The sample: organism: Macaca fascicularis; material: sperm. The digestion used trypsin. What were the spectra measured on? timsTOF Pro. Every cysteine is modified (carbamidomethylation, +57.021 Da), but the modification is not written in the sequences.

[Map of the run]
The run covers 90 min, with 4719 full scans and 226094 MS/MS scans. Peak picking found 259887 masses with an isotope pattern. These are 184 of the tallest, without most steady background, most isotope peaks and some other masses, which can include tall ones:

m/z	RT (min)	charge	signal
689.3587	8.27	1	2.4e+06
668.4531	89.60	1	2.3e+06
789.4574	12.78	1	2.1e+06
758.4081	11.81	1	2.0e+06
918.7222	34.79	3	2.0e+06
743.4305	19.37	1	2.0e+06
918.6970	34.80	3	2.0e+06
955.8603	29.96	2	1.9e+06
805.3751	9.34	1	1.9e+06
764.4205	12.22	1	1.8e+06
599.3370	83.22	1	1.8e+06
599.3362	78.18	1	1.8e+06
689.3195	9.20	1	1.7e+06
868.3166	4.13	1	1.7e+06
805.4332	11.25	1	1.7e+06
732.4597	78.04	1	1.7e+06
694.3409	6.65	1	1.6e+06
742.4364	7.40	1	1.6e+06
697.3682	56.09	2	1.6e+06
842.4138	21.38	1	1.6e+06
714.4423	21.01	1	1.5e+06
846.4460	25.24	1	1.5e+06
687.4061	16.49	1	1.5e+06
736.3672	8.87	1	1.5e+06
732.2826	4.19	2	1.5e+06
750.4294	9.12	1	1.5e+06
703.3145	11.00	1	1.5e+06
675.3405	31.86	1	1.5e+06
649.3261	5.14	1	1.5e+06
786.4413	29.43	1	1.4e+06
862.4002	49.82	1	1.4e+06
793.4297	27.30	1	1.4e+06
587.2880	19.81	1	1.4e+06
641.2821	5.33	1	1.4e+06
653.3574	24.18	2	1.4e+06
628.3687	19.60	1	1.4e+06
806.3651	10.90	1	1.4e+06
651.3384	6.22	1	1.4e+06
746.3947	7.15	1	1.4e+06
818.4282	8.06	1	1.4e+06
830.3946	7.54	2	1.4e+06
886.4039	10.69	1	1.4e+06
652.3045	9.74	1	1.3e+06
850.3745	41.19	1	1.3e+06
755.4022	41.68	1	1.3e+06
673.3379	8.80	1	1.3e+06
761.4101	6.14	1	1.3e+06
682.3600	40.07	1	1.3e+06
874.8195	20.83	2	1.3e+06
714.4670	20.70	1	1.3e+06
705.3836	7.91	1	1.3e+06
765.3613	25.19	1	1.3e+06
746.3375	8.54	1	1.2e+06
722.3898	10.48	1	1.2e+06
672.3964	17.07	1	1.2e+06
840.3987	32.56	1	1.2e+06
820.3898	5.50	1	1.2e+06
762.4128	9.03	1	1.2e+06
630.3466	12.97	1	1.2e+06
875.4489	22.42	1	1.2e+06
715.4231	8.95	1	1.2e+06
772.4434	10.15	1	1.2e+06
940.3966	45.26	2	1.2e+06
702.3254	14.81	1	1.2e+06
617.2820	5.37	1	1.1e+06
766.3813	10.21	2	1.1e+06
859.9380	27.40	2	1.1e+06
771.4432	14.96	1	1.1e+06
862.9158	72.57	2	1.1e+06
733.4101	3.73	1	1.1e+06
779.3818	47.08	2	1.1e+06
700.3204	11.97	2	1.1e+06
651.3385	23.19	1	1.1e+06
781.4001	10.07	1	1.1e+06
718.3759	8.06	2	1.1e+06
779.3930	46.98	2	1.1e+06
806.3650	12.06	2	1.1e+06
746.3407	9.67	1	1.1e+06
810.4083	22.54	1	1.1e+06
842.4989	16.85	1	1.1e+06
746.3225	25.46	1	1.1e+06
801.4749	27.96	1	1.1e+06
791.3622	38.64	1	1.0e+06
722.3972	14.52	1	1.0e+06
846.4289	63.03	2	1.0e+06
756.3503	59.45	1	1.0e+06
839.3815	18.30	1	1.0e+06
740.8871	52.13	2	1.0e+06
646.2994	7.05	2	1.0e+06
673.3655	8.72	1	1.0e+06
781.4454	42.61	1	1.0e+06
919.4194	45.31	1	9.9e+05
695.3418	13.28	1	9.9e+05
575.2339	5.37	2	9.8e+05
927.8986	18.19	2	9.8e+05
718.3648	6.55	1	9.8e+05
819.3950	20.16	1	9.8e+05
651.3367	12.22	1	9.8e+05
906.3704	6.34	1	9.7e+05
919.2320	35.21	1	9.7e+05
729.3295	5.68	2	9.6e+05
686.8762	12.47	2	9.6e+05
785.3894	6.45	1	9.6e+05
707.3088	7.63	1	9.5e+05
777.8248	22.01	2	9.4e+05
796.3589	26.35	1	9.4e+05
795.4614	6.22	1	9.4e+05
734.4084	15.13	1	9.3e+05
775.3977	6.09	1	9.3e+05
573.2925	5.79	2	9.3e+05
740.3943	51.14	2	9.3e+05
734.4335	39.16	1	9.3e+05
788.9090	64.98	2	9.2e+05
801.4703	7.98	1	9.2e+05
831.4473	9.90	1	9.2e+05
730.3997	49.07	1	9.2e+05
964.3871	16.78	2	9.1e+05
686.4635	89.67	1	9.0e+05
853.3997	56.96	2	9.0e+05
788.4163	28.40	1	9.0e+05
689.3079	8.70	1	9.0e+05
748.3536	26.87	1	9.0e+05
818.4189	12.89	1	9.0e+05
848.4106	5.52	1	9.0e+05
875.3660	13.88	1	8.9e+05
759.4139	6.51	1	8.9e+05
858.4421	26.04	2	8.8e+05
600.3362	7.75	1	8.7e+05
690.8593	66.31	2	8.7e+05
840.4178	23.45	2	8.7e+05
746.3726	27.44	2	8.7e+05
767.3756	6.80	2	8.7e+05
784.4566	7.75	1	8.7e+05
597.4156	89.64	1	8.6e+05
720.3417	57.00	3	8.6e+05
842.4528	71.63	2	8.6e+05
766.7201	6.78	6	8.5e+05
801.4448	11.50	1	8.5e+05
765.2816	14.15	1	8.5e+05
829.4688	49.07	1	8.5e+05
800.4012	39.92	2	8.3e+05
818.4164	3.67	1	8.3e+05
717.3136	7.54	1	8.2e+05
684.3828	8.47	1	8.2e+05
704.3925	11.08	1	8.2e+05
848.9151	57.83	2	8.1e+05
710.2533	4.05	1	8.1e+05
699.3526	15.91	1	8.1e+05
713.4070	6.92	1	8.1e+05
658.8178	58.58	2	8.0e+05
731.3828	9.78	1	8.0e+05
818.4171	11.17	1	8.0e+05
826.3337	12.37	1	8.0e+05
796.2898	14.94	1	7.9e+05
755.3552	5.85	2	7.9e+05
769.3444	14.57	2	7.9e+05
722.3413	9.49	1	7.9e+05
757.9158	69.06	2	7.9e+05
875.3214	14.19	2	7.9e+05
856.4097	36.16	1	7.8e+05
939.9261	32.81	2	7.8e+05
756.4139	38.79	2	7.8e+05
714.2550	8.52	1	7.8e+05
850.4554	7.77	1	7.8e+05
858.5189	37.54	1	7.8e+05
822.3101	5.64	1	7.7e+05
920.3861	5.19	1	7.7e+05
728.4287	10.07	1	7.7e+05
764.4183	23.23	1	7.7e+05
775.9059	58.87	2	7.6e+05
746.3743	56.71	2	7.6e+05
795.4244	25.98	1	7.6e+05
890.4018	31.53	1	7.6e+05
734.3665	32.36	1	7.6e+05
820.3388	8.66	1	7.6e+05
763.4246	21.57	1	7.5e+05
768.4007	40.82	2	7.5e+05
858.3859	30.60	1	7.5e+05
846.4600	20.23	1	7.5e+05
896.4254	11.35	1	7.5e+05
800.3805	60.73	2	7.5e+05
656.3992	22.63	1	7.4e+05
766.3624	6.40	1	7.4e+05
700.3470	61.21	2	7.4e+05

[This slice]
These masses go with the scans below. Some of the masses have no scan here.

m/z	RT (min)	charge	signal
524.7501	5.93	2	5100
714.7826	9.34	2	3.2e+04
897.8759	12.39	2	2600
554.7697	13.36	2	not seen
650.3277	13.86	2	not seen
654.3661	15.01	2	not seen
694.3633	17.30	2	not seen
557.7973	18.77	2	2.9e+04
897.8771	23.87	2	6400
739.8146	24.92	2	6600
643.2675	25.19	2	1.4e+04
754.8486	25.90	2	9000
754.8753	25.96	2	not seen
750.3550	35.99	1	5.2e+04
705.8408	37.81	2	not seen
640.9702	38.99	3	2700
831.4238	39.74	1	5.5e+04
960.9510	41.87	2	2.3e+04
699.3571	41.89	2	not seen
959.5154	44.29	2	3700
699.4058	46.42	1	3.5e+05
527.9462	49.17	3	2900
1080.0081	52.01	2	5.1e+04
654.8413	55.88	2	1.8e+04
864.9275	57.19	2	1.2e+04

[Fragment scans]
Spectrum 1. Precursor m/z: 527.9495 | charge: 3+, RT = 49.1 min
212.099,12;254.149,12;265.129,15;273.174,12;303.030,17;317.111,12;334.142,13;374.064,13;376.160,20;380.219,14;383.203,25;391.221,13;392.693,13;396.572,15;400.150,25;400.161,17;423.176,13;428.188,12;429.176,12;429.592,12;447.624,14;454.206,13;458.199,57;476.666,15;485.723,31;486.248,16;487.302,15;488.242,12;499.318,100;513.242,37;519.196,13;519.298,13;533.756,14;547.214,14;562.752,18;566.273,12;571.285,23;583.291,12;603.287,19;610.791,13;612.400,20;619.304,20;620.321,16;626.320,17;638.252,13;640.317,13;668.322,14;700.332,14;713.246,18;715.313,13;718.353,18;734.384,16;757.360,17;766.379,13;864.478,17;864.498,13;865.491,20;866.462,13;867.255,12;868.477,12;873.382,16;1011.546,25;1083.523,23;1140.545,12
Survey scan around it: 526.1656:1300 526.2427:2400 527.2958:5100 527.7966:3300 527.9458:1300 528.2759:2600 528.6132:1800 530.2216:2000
Proposed sequence: PGTAMIFHDIPGVVK
Confidence: 0.60
Alternative assignments: none in contention
Fragment annotation:
mz,ion
499.318,y5
612.400,y6
864.498,y8
1011.546,y9
458.199,b5
571.285,b6
718.353,b7
485.723,b9++
1083.523,b10
619.304,b12++
734.384,y14-NH3++
700.332,b7-H2O
254.149,internal-PGV
513.242,internal-IFHD

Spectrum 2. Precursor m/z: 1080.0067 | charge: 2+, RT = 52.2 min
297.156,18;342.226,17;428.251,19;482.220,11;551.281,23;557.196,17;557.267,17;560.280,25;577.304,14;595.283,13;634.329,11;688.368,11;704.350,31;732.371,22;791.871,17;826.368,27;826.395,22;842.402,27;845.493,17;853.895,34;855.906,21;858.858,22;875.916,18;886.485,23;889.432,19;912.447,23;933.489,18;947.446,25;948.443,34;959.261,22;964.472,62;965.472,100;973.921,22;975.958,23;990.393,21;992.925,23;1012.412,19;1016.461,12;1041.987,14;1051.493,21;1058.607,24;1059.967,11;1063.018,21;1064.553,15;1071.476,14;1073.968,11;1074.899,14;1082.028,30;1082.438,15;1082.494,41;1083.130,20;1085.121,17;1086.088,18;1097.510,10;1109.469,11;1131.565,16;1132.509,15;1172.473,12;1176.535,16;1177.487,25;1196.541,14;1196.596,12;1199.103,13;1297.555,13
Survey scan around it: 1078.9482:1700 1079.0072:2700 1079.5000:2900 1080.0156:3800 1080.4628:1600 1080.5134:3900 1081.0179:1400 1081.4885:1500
Proposed sequence: DESVAHGRIDNVDAFMNIR
Confidence: 0.50
Alternative assignments: none in contention
Fragment annotation:
mz,ion
732.371,y12++
965.472,b9
948.443,b9-NH3
1176.535,b11-H2O

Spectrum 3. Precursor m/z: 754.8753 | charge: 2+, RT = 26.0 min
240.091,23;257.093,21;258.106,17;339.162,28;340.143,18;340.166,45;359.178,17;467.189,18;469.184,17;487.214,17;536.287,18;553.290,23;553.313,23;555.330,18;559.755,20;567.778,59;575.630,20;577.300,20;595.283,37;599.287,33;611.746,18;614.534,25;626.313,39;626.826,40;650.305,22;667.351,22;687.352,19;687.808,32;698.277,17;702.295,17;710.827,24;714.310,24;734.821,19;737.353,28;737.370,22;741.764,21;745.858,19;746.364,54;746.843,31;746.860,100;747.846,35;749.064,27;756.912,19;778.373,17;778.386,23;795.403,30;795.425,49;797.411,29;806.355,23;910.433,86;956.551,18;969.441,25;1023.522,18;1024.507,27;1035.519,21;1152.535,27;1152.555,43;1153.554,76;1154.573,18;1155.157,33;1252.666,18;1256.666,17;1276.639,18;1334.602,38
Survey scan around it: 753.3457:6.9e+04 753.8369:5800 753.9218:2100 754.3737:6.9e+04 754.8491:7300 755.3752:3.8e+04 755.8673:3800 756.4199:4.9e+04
Proposed sequence: EQVELDQNHLQR
Confidence: 0.90
Alternative assignments: none in contention
Fragment annotation:
mz,ion
553.313,y4
667.351,y5
795.425,y6
910.433,y7
1023.522,y8
1152.555,y9
626.313,y10++
258.106,b2
599.287,b5
714.310,b6
1334.602,b11
536.287,y4-NH3
778.386,y6-NH3
567.778,y9-H2O++
240.091,b2-H2O
339.162,b3-H2O
340.143,b3-NH3
469.184,b4-NH3
745.858,parent-H2O++
746.364,parent-NH3++

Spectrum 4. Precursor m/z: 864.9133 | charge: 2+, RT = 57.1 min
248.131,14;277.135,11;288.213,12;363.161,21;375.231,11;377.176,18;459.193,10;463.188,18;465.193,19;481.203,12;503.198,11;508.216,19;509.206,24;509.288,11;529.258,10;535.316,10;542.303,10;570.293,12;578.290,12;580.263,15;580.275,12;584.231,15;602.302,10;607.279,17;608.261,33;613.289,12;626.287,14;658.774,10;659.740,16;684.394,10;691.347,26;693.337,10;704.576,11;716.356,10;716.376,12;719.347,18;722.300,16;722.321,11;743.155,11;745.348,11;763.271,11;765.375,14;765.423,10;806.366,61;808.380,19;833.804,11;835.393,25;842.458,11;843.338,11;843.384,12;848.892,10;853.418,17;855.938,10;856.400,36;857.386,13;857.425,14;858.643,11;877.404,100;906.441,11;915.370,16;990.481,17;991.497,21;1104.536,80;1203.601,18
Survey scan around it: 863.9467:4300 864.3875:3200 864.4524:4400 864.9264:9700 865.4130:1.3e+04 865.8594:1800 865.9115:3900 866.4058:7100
Proposed sequence: QFSYVNIADGMQSLR
Confidence: 0.90
Alternative assignments: none in contention
Fragment annotation:
mz,ion
375.231,y3
691.347,y6
806.366,y7
877.404,y8
990.481,y9
1104.536,y10
1203.601,y11
602.302,y11++
363.161,b3
508.216,b4-H2O
607.279,b5-H2O
608.261,b5-NH3
722.300,b6-NH3
835.393,b7-NH3
856.400,parent-NH3++
377.176,internal-YVN

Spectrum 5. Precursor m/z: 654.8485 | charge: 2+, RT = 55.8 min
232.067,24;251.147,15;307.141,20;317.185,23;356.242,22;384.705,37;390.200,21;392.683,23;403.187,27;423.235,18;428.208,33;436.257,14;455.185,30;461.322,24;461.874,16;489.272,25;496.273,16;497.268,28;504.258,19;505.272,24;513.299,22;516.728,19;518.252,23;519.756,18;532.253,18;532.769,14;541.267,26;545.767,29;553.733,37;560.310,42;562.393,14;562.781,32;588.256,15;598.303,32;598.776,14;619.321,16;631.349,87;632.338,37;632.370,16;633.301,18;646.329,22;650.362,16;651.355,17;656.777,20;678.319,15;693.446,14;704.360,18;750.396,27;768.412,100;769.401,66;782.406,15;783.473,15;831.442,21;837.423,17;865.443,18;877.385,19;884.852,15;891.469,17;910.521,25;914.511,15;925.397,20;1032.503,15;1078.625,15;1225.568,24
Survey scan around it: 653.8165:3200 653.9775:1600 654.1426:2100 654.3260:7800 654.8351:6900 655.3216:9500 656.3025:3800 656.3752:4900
Proposed sequence: LADQLHAAVGASR
Confidence: 0.99
Alternative assignments: none in contention
Fragment annotation:
mz,ion
390.200,y4
489.272,y5
560.310,y6
631.349,y7
768.412,y8
384.705,y8++
505.272,y10++
562.781,y11++
598.303,y12++
428.208,b4
750.396,y8-H2O
496.273,y10-H2O++
646.329,parent-NH3++

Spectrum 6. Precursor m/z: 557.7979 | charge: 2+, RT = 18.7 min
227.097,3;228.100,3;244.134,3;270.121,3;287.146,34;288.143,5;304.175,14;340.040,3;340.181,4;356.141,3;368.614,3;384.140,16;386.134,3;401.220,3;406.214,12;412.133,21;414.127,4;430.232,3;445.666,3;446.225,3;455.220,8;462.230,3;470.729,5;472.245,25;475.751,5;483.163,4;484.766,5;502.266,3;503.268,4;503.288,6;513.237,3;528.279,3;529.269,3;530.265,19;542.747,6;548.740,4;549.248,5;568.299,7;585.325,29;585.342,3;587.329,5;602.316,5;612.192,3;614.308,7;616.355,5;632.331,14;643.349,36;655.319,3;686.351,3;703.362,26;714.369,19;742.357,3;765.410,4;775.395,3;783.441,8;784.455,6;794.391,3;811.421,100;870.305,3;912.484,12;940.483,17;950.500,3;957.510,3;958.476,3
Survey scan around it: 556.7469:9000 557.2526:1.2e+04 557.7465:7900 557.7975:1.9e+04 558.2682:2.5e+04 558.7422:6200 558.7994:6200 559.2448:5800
Proposed sequence: FRPELPAER
Confidence: 0.99
Alternative assignments: none in contention
Fragment annotation:
mz,ion
472.245,y4
585.325,y5
714.369,y6
811.421,y7
406.214,y7++
304.175,b2
401.220,b3
530.265,b4
643.349,b5
940.483,b8
455.220,y4-NH3
568.299,y5-NH3
794.391,y7-NH3
950.500,y8-NH3
475.751,y8-NH3++
287.146,b2-NH3
513.237,b4-NH3
462.230,b8-NH3++
912.484,a8
340.181,internal-PEL

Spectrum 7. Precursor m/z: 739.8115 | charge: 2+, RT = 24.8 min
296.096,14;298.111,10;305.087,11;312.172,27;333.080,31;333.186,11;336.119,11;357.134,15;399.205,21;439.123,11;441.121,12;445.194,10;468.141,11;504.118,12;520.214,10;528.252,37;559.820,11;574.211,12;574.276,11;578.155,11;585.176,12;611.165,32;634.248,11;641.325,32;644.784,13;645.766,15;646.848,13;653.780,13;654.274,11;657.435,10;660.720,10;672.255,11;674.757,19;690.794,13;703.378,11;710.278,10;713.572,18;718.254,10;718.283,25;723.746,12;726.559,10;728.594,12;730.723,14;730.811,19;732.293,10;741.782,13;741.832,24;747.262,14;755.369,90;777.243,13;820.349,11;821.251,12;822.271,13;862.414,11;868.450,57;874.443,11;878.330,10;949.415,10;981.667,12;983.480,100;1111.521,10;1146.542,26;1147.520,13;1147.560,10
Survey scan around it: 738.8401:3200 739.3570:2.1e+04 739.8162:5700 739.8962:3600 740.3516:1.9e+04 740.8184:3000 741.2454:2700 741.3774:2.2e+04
Proposed sequence: GDCYDINLESHR
Confidence: 0.99
Alternative assignments: none in contention
Fragment annotation:
mz,ion
312.172,y2
399.205,y3
528.252,y4
641.325,y5
755.369,y6
868.450,y7
983.480,y8
1146.542,y9
653.780,y10++
333.080,b3
611.165,b5
644.784,y10-H2O++
821.251,b7-NH3
305.087,a3
730.811,parent-H2O++
439.123,internal-DCY

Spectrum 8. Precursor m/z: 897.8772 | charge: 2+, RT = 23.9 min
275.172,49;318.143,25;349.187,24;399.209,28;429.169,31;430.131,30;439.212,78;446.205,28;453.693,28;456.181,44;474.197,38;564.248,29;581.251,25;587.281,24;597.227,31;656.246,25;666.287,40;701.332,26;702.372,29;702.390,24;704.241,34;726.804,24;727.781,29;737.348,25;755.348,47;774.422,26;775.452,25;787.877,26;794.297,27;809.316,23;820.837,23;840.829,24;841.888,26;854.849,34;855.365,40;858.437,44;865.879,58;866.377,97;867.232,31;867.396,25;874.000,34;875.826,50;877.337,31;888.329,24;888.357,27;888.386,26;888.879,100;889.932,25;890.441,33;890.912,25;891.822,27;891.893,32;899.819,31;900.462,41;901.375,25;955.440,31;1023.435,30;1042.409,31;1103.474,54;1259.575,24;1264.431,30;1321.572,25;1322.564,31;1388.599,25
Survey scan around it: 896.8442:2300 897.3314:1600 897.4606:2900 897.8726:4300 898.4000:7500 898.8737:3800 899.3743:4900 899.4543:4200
Proposed sequence: PGSTMGYM[+15.9949]AQSTQYEK
Confidence: 0.65
Alternative assignments: none in contention
Fragment annotation:
mz,ion
439.212,y3
755.348,y6
1321.572,y11
726.804,y12++
820.837,y14++
474.197,b5
737.348,y6-H2O
866.377,y7-NH3
1388.599,y12-CH4SO
840.829,y15-NH3++
456.181,b5-H2O
446.205,a5
865.879,parent-CH4SO++
888.879,parent-H2O++
1322.564,y11 isotope

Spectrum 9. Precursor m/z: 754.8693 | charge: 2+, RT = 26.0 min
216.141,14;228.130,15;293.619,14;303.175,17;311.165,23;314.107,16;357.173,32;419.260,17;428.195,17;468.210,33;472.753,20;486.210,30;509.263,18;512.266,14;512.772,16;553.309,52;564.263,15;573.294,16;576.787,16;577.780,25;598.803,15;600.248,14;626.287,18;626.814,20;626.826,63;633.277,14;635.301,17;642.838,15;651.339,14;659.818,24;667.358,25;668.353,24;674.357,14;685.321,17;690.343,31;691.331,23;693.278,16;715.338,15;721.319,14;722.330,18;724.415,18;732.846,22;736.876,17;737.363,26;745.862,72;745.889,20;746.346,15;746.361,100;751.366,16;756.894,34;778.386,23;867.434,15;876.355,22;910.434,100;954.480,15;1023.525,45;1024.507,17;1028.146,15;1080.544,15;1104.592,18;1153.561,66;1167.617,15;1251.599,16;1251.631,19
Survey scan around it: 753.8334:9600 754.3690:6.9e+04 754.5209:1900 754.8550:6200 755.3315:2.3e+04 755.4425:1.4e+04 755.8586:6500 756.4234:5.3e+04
The same precursor as scan 3 and at about the same time. Shared peaks include that scan's y4, y5, y7 and y8.
Proposed sequence: EQVELDQNHLQR
Confidence: 0.99
Alternative assignments: none in contention
Fragment annotation:
mz,ion
303.175,y2
553.309,y4
667.358,y5
910.434,y7
1023.525,y8
512.266,y8++
576.787,y9++
1251.631,y10
690.343,y11++
357.173,b3
486.210,b4
778.386,y6-NH3
468.210,b4-H2O
745.862,parent-H2O++
746.361,parent-NH3++
512.772,y8++ isotope

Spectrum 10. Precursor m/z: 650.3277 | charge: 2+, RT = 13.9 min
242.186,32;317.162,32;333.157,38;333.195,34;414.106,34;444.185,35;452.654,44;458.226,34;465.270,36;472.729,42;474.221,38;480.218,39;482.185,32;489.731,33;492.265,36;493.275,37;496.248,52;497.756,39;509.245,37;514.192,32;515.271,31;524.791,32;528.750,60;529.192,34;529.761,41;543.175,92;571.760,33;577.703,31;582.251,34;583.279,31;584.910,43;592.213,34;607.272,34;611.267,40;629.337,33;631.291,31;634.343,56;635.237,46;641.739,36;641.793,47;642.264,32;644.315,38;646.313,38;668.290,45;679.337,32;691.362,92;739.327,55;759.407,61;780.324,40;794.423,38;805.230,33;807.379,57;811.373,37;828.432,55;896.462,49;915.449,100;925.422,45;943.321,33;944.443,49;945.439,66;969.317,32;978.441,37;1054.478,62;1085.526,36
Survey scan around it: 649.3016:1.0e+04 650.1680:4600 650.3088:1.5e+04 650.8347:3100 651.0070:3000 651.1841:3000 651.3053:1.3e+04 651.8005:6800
Proposed sequence: LLEHETMAEVK
Confidence: 0.45
Alternative assignments: none in contention
Fragment annotation:
mz,ion
807.379,y7
944.443,y8
472.729,y8++
493.275,b4
925.422,b8
1054.478,b9

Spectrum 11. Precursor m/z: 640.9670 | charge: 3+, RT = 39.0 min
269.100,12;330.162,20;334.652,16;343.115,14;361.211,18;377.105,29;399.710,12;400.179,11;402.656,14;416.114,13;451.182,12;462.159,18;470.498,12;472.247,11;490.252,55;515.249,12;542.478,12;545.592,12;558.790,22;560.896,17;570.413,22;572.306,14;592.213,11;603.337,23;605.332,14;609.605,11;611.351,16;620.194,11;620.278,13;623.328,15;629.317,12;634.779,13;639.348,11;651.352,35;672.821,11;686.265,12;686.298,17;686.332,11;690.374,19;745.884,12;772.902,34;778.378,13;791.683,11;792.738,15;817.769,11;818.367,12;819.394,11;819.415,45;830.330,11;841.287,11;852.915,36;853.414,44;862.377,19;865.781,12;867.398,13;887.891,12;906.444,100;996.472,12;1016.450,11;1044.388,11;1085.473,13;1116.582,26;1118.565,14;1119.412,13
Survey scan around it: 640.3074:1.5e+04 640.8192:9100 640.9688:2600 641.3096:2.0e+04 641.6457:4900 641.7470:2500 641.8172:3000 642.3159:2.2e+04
Proposed sequence: TDCGWGKPISESLESVR
Confidence: 0.99
Alternative assignments: none in contention
Fragment annotation:
mz,ion
490.252,y4
603.337,y5
690.374,y6
819.415,y7
906.444,y8
1116.582,y10
558.790,y10++
651.352,y12++
772.902,y14++
852.915,y15++
377.105,b3
472.247,y4-H2O
1085.473,b10-NH3
330.162,internal-ISE
853.414,y15++ isotope

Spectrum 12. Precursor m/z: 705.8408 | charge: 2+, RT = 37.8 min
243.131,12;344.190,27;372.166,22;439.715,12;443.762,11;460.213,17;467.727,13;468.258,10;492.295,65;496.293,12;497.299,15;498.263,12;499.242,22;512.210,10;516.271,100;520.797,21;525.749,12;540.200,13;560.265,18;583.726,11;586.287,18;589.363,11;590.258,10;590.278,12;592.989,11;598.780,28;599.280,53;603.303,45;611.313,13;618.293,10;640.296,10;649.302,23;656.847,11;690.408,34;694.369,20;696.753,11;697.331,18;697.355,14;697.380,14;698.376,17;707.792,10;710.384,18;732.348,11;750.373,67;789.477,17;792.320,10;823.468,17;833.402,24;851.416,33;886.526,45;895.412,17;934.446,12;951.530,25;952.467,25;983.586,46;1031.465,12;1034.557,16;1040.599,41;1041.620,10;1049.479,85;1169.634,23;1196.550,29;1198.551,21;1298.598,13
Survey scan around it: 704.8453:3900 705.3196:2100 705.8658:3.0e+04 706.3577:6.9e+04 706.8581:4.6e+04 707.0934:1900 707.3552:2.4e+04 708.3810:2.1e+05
Proposed sequence: LTFD[-18.0106]TTFSPNTGK
Confidence: 0.60
Alternative assignments: LTFDT[-18.0106]TFSPNTGK (prob. 0.20); LTFDTT[-18.0106]FSPNTGK (prob. 0.10)
Fragment annotation (top candidate):
mz,ion
516.271,y5
603.303,y6
750.373,y7
851.416,y8
952.467,y9
1049.479,y10
1196.550,y11
598.780,y11++
649.302,y12++
560.265,b5
895.412,b8
498.263,y5-H2O
499.242,y5-NH3
586.287,y6-NH3
833.402,y8-H2O
934.446,y9-H2O
467.727,y9-H2O++
1031.465,y10-H2O
590.258,y11-NH3++
640.296,y12-H2O++
344.190,b3-H2O
697.331,parent-NH3++

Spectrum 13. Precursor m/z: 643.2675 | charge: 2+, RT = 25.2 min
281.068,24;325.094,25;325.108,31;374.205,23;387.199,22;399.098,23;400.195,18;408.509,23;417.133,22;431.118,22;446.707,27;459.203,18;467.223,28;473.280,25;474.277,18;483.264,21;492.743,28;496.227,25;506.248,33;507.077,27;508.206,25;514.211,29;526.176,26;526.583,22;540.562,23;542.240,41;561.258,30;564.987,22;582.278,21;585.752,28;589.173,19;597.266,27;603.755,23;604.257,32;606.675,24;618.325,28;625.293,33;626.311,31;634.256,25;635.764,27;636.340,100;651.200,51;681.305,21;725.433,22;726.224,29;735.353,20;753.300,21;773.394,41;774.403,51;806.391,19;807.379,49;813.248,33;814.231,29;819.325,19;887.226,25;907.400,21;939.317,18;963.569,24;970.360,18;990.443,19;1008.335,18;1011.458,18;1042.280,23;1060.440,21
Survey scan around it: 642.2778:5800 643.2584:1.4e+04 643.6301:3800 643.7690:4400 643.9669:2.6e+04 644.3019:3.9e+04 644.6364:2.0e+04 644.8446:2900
Proposed sequence: no peptide assigned

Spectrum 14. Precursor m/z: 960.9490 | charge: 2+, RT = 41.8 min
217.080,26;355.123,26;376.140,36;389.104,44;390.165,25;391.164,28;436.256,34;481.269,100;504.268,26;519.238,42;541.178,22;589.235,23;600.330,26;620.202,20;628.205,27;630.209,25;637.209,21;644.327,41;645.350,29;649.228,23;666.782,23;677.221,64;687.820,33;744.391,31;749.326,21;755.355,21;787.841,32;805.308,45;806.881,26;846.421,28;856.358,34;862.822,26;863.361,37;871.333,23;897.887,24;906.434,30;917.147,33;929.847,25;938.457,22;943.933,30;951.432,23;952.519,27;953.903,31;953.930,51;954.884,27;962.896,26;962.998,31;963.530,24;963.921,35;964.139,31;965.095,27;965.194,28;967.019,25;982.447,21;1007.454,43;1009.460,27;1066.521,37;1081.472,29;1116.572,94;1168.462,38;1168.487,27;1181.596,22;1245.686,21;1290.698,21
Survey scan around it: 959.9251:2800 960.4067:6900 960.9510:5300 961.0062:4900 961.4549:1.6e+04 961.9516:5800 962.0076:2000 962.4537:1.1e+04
Proposed sequence: TDCGWGKPISESLESVR
Confidence: 0.65
Alternative assignments: none in contention
Fragment annotation:
mz,ion
906.434,y8
1116.572,y10
744.391,y13++
217.080,b2
620.202,b5
677.221,b6
805.308,b7
649.228,a6

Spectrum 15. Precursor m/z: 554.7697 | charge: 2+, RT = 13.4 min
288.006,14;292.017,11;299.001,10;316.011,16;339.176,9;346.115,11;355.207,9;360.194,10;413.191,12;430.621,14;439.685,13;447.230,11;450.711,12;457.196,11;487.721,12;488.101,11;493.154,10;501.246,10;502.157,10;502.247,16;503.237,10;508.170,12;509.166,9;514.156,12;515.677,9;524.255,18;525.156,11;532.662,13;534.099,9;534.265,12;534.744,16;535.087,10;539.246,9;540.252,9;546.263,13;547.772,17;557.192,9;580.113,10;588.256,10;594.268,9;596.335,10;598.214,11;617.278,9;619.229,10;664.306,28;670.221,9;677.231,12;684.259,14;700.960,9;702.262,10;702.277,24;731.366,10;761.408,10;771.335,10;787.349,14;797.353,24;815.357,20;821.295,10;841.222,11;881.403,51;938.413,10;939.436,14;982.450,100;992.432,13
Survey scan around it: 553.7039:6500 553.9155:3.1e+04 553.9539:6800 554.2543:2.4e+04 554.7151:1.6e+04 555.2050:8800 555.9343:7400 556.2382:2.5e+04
Proposed sequence: HSGSYT[-18.0106]SIFK
Confidence: 0.10
Alternative assignments: HS[-18.0106]GSYTSIFK (prob. 0.05); HSGS[-18.0106]YTSIFK (prob. 0.05); HSGSYTS[-18.0106]IFK (prob. 0.05)
Fragment annotation (top candidate):
mz,ion
702.277,b7
815.357,b8
797.353,b8-H2O
546.263,parent-NH3++

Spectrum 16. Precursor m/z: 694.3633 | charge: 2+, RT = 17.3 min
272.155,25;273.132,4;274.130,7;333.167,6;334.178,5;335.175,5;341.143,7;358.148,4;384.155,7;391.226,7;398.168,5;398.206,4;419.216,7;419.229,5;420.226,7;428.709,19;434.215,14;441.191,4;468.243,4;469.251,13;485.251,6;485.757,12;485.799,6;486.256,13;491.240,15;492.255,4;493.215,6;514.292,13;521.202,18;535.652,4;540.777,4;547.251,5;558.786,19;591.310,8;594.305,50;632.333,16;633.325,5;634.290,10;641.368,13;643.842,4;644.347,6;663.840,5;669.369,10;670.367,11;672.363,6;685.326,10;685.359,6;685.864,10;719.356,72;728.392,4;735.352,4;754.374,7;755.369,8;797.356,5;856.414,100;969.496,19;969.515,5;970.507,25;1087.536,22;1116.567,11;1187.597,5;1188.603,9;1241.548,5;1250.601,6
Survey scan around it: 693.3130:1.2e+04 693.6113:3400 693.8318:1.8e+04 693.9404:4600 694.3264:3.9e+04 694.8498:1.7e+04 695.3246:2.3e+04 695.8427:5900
Proposed sequence: TVAFLHSTVQER
Confidence: 0.99
Alternative assignments: none in contention
Fragment annotation:
mz,ion
632.333,y5
719.356,y6
856.414,y7
428.709,y7++
969.515,y8
485.251,y8++
1116.567,y9
558.786,y9++
1187.597,y10
594.305,y10++
643.842,y11++
272.155,b3
419.229,b4
669.369,b6
514.292,b5-H2O
420.226,b8-H2O++
391.226,a4
641.368,a6
685.359,parent-H2O++
685.864,parent-NH3++
469.251,internal-AFLH
644.347,y11++ isotope

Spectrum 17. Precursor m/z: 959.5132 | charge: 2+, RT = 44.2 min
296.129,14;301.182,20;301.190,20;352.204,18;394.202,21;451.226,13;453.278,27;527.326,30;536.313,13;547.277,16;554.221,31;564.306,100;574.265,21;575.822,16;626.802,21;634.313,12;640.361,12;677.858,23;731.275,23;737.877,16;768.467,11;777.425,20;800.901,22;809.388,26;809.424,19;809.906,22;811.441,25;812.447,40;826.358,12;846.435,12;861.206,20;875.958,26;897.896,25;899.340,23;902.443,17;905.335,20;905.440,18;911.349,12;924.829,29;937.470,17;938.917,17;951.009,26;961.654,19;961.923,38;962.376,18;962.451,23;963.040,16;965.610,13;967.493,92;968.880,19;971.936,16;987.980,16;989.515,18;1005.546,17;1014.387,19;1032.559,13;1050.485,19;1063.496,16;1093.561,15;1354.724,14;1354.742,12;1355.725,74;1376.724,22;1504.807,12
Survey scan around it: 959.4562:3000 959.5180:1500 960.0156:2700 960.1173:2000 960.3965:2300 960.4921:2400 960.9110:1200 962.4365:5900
Proposed sequence: PAQPGLPGPATYKPELPGK
Confidence: 0.99
Alternative assignments: none in contention
Fragment annotation:
mz,ion
301.190,y3
640.361,y6
768.467,y7
1032.559,y9
1354.742,y13
677.858,y13++
811.441,y16++
394.202,b4
451.226,b5
564.306,b6
1504.807,b15
809.424,b16++
547.277,b6-NH3
800.901,b16-NH3++
536.313,a6
951.009,parent-NH3++

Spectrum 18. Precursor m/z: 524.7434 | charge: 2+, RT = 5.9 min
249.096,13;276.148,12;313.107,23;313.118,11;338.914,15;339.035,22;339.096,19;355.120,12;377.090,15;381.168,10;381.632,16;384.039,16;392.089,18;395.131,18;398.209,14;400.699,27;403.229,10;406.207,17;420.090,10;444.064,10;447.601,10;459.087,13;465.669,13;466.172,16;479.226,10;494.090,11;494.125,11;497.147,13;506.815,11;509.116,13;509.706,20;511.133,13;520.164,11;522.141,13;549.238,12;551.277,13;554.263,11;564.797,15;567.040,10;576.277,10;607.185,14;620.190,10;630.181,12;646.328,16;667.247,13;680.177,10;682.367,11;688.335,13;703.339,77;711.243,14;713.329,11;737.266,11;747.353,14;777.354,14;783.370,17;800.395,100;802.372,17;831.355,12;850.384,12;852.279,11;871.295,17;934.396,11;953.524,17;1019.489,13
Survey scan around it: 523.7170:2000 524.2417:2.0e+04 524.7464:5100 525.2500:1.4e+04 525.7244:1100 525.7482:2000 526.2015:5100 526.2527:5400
Proposed sequence: [-17.0265]-QHPGGWVER
Confidence: 0.90
Alternative assignments: none in contention
Fragment annotation:
mz,ion
403.229,y3
646.328,y5
703.339,y6
800.395,y7
400.699,y7++
249.096,b2
783.370,y7-NH3

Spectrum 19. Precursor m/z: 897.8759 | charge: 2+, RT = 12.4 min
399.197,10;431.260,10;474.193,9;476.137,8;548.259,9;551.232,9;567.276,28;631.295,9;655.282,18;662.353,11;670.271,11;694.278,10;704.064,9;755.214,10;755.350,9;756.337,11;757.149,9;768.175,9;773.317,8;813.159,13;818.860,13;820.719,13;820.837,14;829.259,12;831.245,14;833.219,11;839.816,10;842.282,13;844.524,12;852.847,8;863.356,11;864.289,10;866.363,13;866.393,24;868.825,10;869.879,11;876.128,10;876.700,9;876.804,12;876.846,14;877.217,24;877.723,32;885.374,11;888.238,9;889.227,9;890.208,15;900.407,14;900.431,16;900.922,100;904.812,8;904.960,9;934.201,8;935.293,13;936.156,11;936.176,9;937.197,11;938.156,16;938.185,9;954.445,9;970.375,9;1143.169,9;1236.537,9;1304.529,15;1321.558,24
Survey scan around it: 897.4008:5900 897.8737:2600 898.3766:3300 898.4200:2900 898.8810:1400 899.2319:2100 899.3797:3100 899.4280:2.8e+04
Proposed sequence: PGSTMGYM[+15.9949]AQSTQYEK
Confidence: 0.75
Alternative assignments: none in contention
Fragment annotation:
mz,ion
567.276,y4
755.350,y6
954.445,y8
551.232,y9++
1321.558,y11
820.837,y14++
474.193,b5
694.278,b7
866.393,y7-NH3
1304.529,y11-NH3

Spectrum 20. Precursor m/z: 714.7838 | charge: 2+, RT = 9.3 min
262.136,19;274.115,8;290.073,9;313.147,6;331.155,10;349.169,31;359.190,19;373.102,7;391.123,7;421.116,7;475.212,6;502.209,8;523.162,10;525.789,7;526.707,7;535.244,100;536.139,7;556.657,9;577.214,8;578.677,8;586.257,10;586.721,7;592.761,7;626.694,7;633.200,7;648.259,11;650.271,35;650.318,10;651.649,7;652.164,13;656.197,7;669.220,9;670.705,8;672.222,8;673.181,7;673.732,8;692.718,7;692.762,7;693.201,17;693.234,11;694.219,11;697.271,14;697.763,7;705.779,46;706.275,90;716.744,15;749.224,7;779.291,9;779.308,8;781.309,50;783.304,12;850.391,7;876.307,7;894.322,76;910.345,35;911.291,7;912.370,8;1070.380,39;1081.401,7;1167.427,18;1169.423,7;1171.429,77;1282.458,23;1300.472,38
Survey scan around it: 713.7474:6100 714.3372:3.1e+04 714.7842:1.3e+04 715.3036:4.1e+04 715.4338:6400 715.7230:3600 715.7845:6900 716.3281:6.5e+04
Proposed sequence: KETCEMDWSDK
Confidence: 0.99
Alternative assignments: none in contention
Fragment annotation:
mz,ion
262.136,y2
349.169,y3
535.244,y4
650.271,y5
781.309,y6
910.345,y7
1070.380,y8
1171.429,y9
1300.472,y10
359.190,b3
648.259,b5
779.291,b6
894.322,b7
1167.427,b9
1282.458,b10
331.155,y3-H2O
577.214,y9-H2O++
876.307,b7-H2O
705.779,parent-H2O++
706.275,parent-NH3++
274.115,internal-WS
391.123,internal-ETC
421.116,internal-CEM
536.139,internal-CEMD

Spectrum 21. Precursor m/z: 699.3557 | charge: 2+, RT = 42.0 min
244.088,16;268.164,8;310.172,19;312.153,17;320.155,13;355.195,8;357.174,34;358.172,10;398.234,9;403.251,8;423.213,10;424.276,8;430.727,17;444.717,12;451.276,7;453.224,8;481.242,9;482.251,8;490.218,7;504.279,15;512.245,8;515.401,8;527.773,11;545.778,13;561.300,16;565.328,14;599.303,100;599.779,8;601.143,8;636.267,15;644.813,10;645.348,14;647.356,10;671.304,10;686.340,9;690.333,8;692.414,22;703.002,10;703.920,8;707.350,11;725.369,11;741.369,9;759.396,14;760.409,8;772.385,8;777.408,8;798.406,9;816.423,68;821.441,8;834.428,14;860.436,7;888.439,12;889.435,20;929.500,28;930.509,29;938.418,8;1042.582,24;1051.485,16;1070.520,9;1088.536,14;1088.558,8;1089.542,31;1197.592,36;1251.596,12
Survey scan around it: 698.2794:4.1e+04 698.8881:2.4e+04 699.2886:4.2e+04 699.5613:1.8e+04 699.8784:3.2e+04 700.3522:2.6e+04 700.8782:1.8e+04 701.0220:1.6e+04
Proposed sequence: SLPWRPSTYYK
Confidence: 0.40
Alternative assignments: none in contention
Fragment annotation:
mz,ion
310.172,y2
1197.592,y9
599.303,y9++
1088.558,b9
1251.596,b10
1070.520,b9-H2O

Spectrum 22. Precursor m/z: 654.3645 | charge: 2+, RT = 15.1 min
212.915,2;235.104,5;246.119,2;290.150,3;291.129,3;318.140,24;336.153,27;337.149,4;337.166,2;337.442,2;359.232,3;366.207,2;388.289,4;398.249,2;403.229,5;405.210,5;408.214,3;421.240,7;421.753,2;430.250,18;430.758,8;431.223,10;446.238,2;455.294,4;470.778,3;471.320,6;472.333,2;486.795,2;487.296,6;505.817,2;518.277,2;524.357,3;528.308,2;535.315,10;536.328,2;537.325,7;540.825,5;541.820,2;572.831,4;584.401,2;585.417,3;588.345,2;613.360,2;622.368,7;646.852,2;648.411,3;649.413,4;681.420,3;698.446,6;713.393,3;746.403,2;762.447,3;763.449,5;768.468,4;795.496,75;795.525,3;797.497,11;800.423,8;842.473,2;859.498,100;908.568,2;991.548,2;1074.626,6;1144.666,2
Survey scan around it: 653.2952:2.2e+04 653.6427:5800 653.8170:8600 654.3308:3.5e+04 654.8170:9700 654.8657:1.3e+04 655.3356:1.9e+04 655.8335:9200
Proposed sequence: unidentified

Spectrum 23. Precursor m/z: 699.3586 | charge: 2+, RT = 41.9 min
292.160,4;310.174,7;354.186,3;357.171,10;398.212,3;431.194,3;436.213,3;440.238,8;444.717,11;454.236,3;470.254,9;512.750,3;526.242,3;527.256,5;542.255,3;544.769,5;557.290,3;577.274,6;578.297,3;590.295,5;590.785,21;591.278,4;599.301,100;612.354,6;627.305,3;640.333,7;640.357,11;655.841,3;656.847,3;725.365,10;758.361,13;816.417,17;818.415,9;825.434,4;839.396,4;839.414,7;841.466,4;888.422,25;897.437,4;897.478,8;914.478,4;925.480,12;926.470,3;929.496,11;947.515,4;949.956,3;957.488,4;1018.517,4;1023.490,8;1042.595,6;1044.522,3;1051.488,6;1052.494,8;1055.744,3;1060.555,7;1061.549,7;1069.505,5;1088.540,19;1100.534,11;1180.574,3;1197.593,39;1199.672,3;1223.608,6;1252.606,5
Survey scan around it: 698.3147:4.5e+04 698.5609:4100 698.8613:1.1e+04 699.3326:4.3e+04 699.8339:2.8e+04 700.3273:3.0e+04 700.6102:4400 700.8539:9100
Proposed sequence: SLPWRPSTYYK
Confidence: 0.99
Alternative assignments: none in contention
Fragment annotation:
mz,ion
310.174,y2
758.361,y6
1100.534,y8
1197.593,y9
599.301,y9++
655.841,y10++
640.357,b5
925.480,b8
1088.540,b9
544.769,b9++
292.160,y2-H2O
897.437,y7-NH3
542.255,y8-NH3++
1180.574,y9-NH3
590.295,y9-H2O++
590.785,y9-NH3++
454.236,b8-H2O++
612.354,a5
440.238,internal-PWR
725.365,internal-PWRPST

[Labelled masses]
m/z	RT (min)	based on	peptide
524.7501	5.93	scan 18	[-17.0265]-QHPGGWVER
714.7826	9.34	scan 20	KETCEMDWSDK
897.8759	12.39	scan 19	PGSTMGYM[+15.9949]AQSTQYEK (uncertain)
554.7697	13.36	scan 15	HSGSYT[-18.0106]SIFK (only a guess)
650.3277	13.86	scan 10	LLEHETMAEVK (only a guess)
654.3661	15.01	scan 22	unknown
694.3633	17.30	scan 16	TVAFLHSTVQER
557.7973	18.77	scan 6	FRPELPAER
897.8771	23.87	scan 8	PGSTMGYM[+15.9949]AQSTQYEK (uncertain)
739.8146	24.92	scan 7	GDCYDINLESHR
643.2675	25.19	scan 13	unknown
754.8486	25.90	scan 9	EQVELDQNHLQR
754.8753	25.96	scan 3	EQVELDQNHLQR
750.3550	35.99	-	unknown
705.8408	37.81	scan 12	LTFD[-18.0106]TTFSPNTGK (site uncertain)
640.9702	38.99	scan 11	TDCGWGKPISESLESVR
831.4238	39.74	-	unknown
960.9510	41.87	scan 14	TDCGWGKPISESLESVR (uncertain)
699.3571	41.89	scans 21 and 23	SLPWRPSTYYK
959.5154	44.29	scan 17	PAQPGLPGPATYKPELPGK
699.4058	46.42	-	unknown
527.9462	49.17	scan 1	PGTAMIFHDIPGVVK (uncertain)
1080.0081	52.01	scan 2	DESVAHGRIDNVDAFMNIR (uncertain)
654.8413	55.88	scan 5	LADQLHAAVGASR
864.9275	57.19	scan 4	QFSYVNIADGMQSLR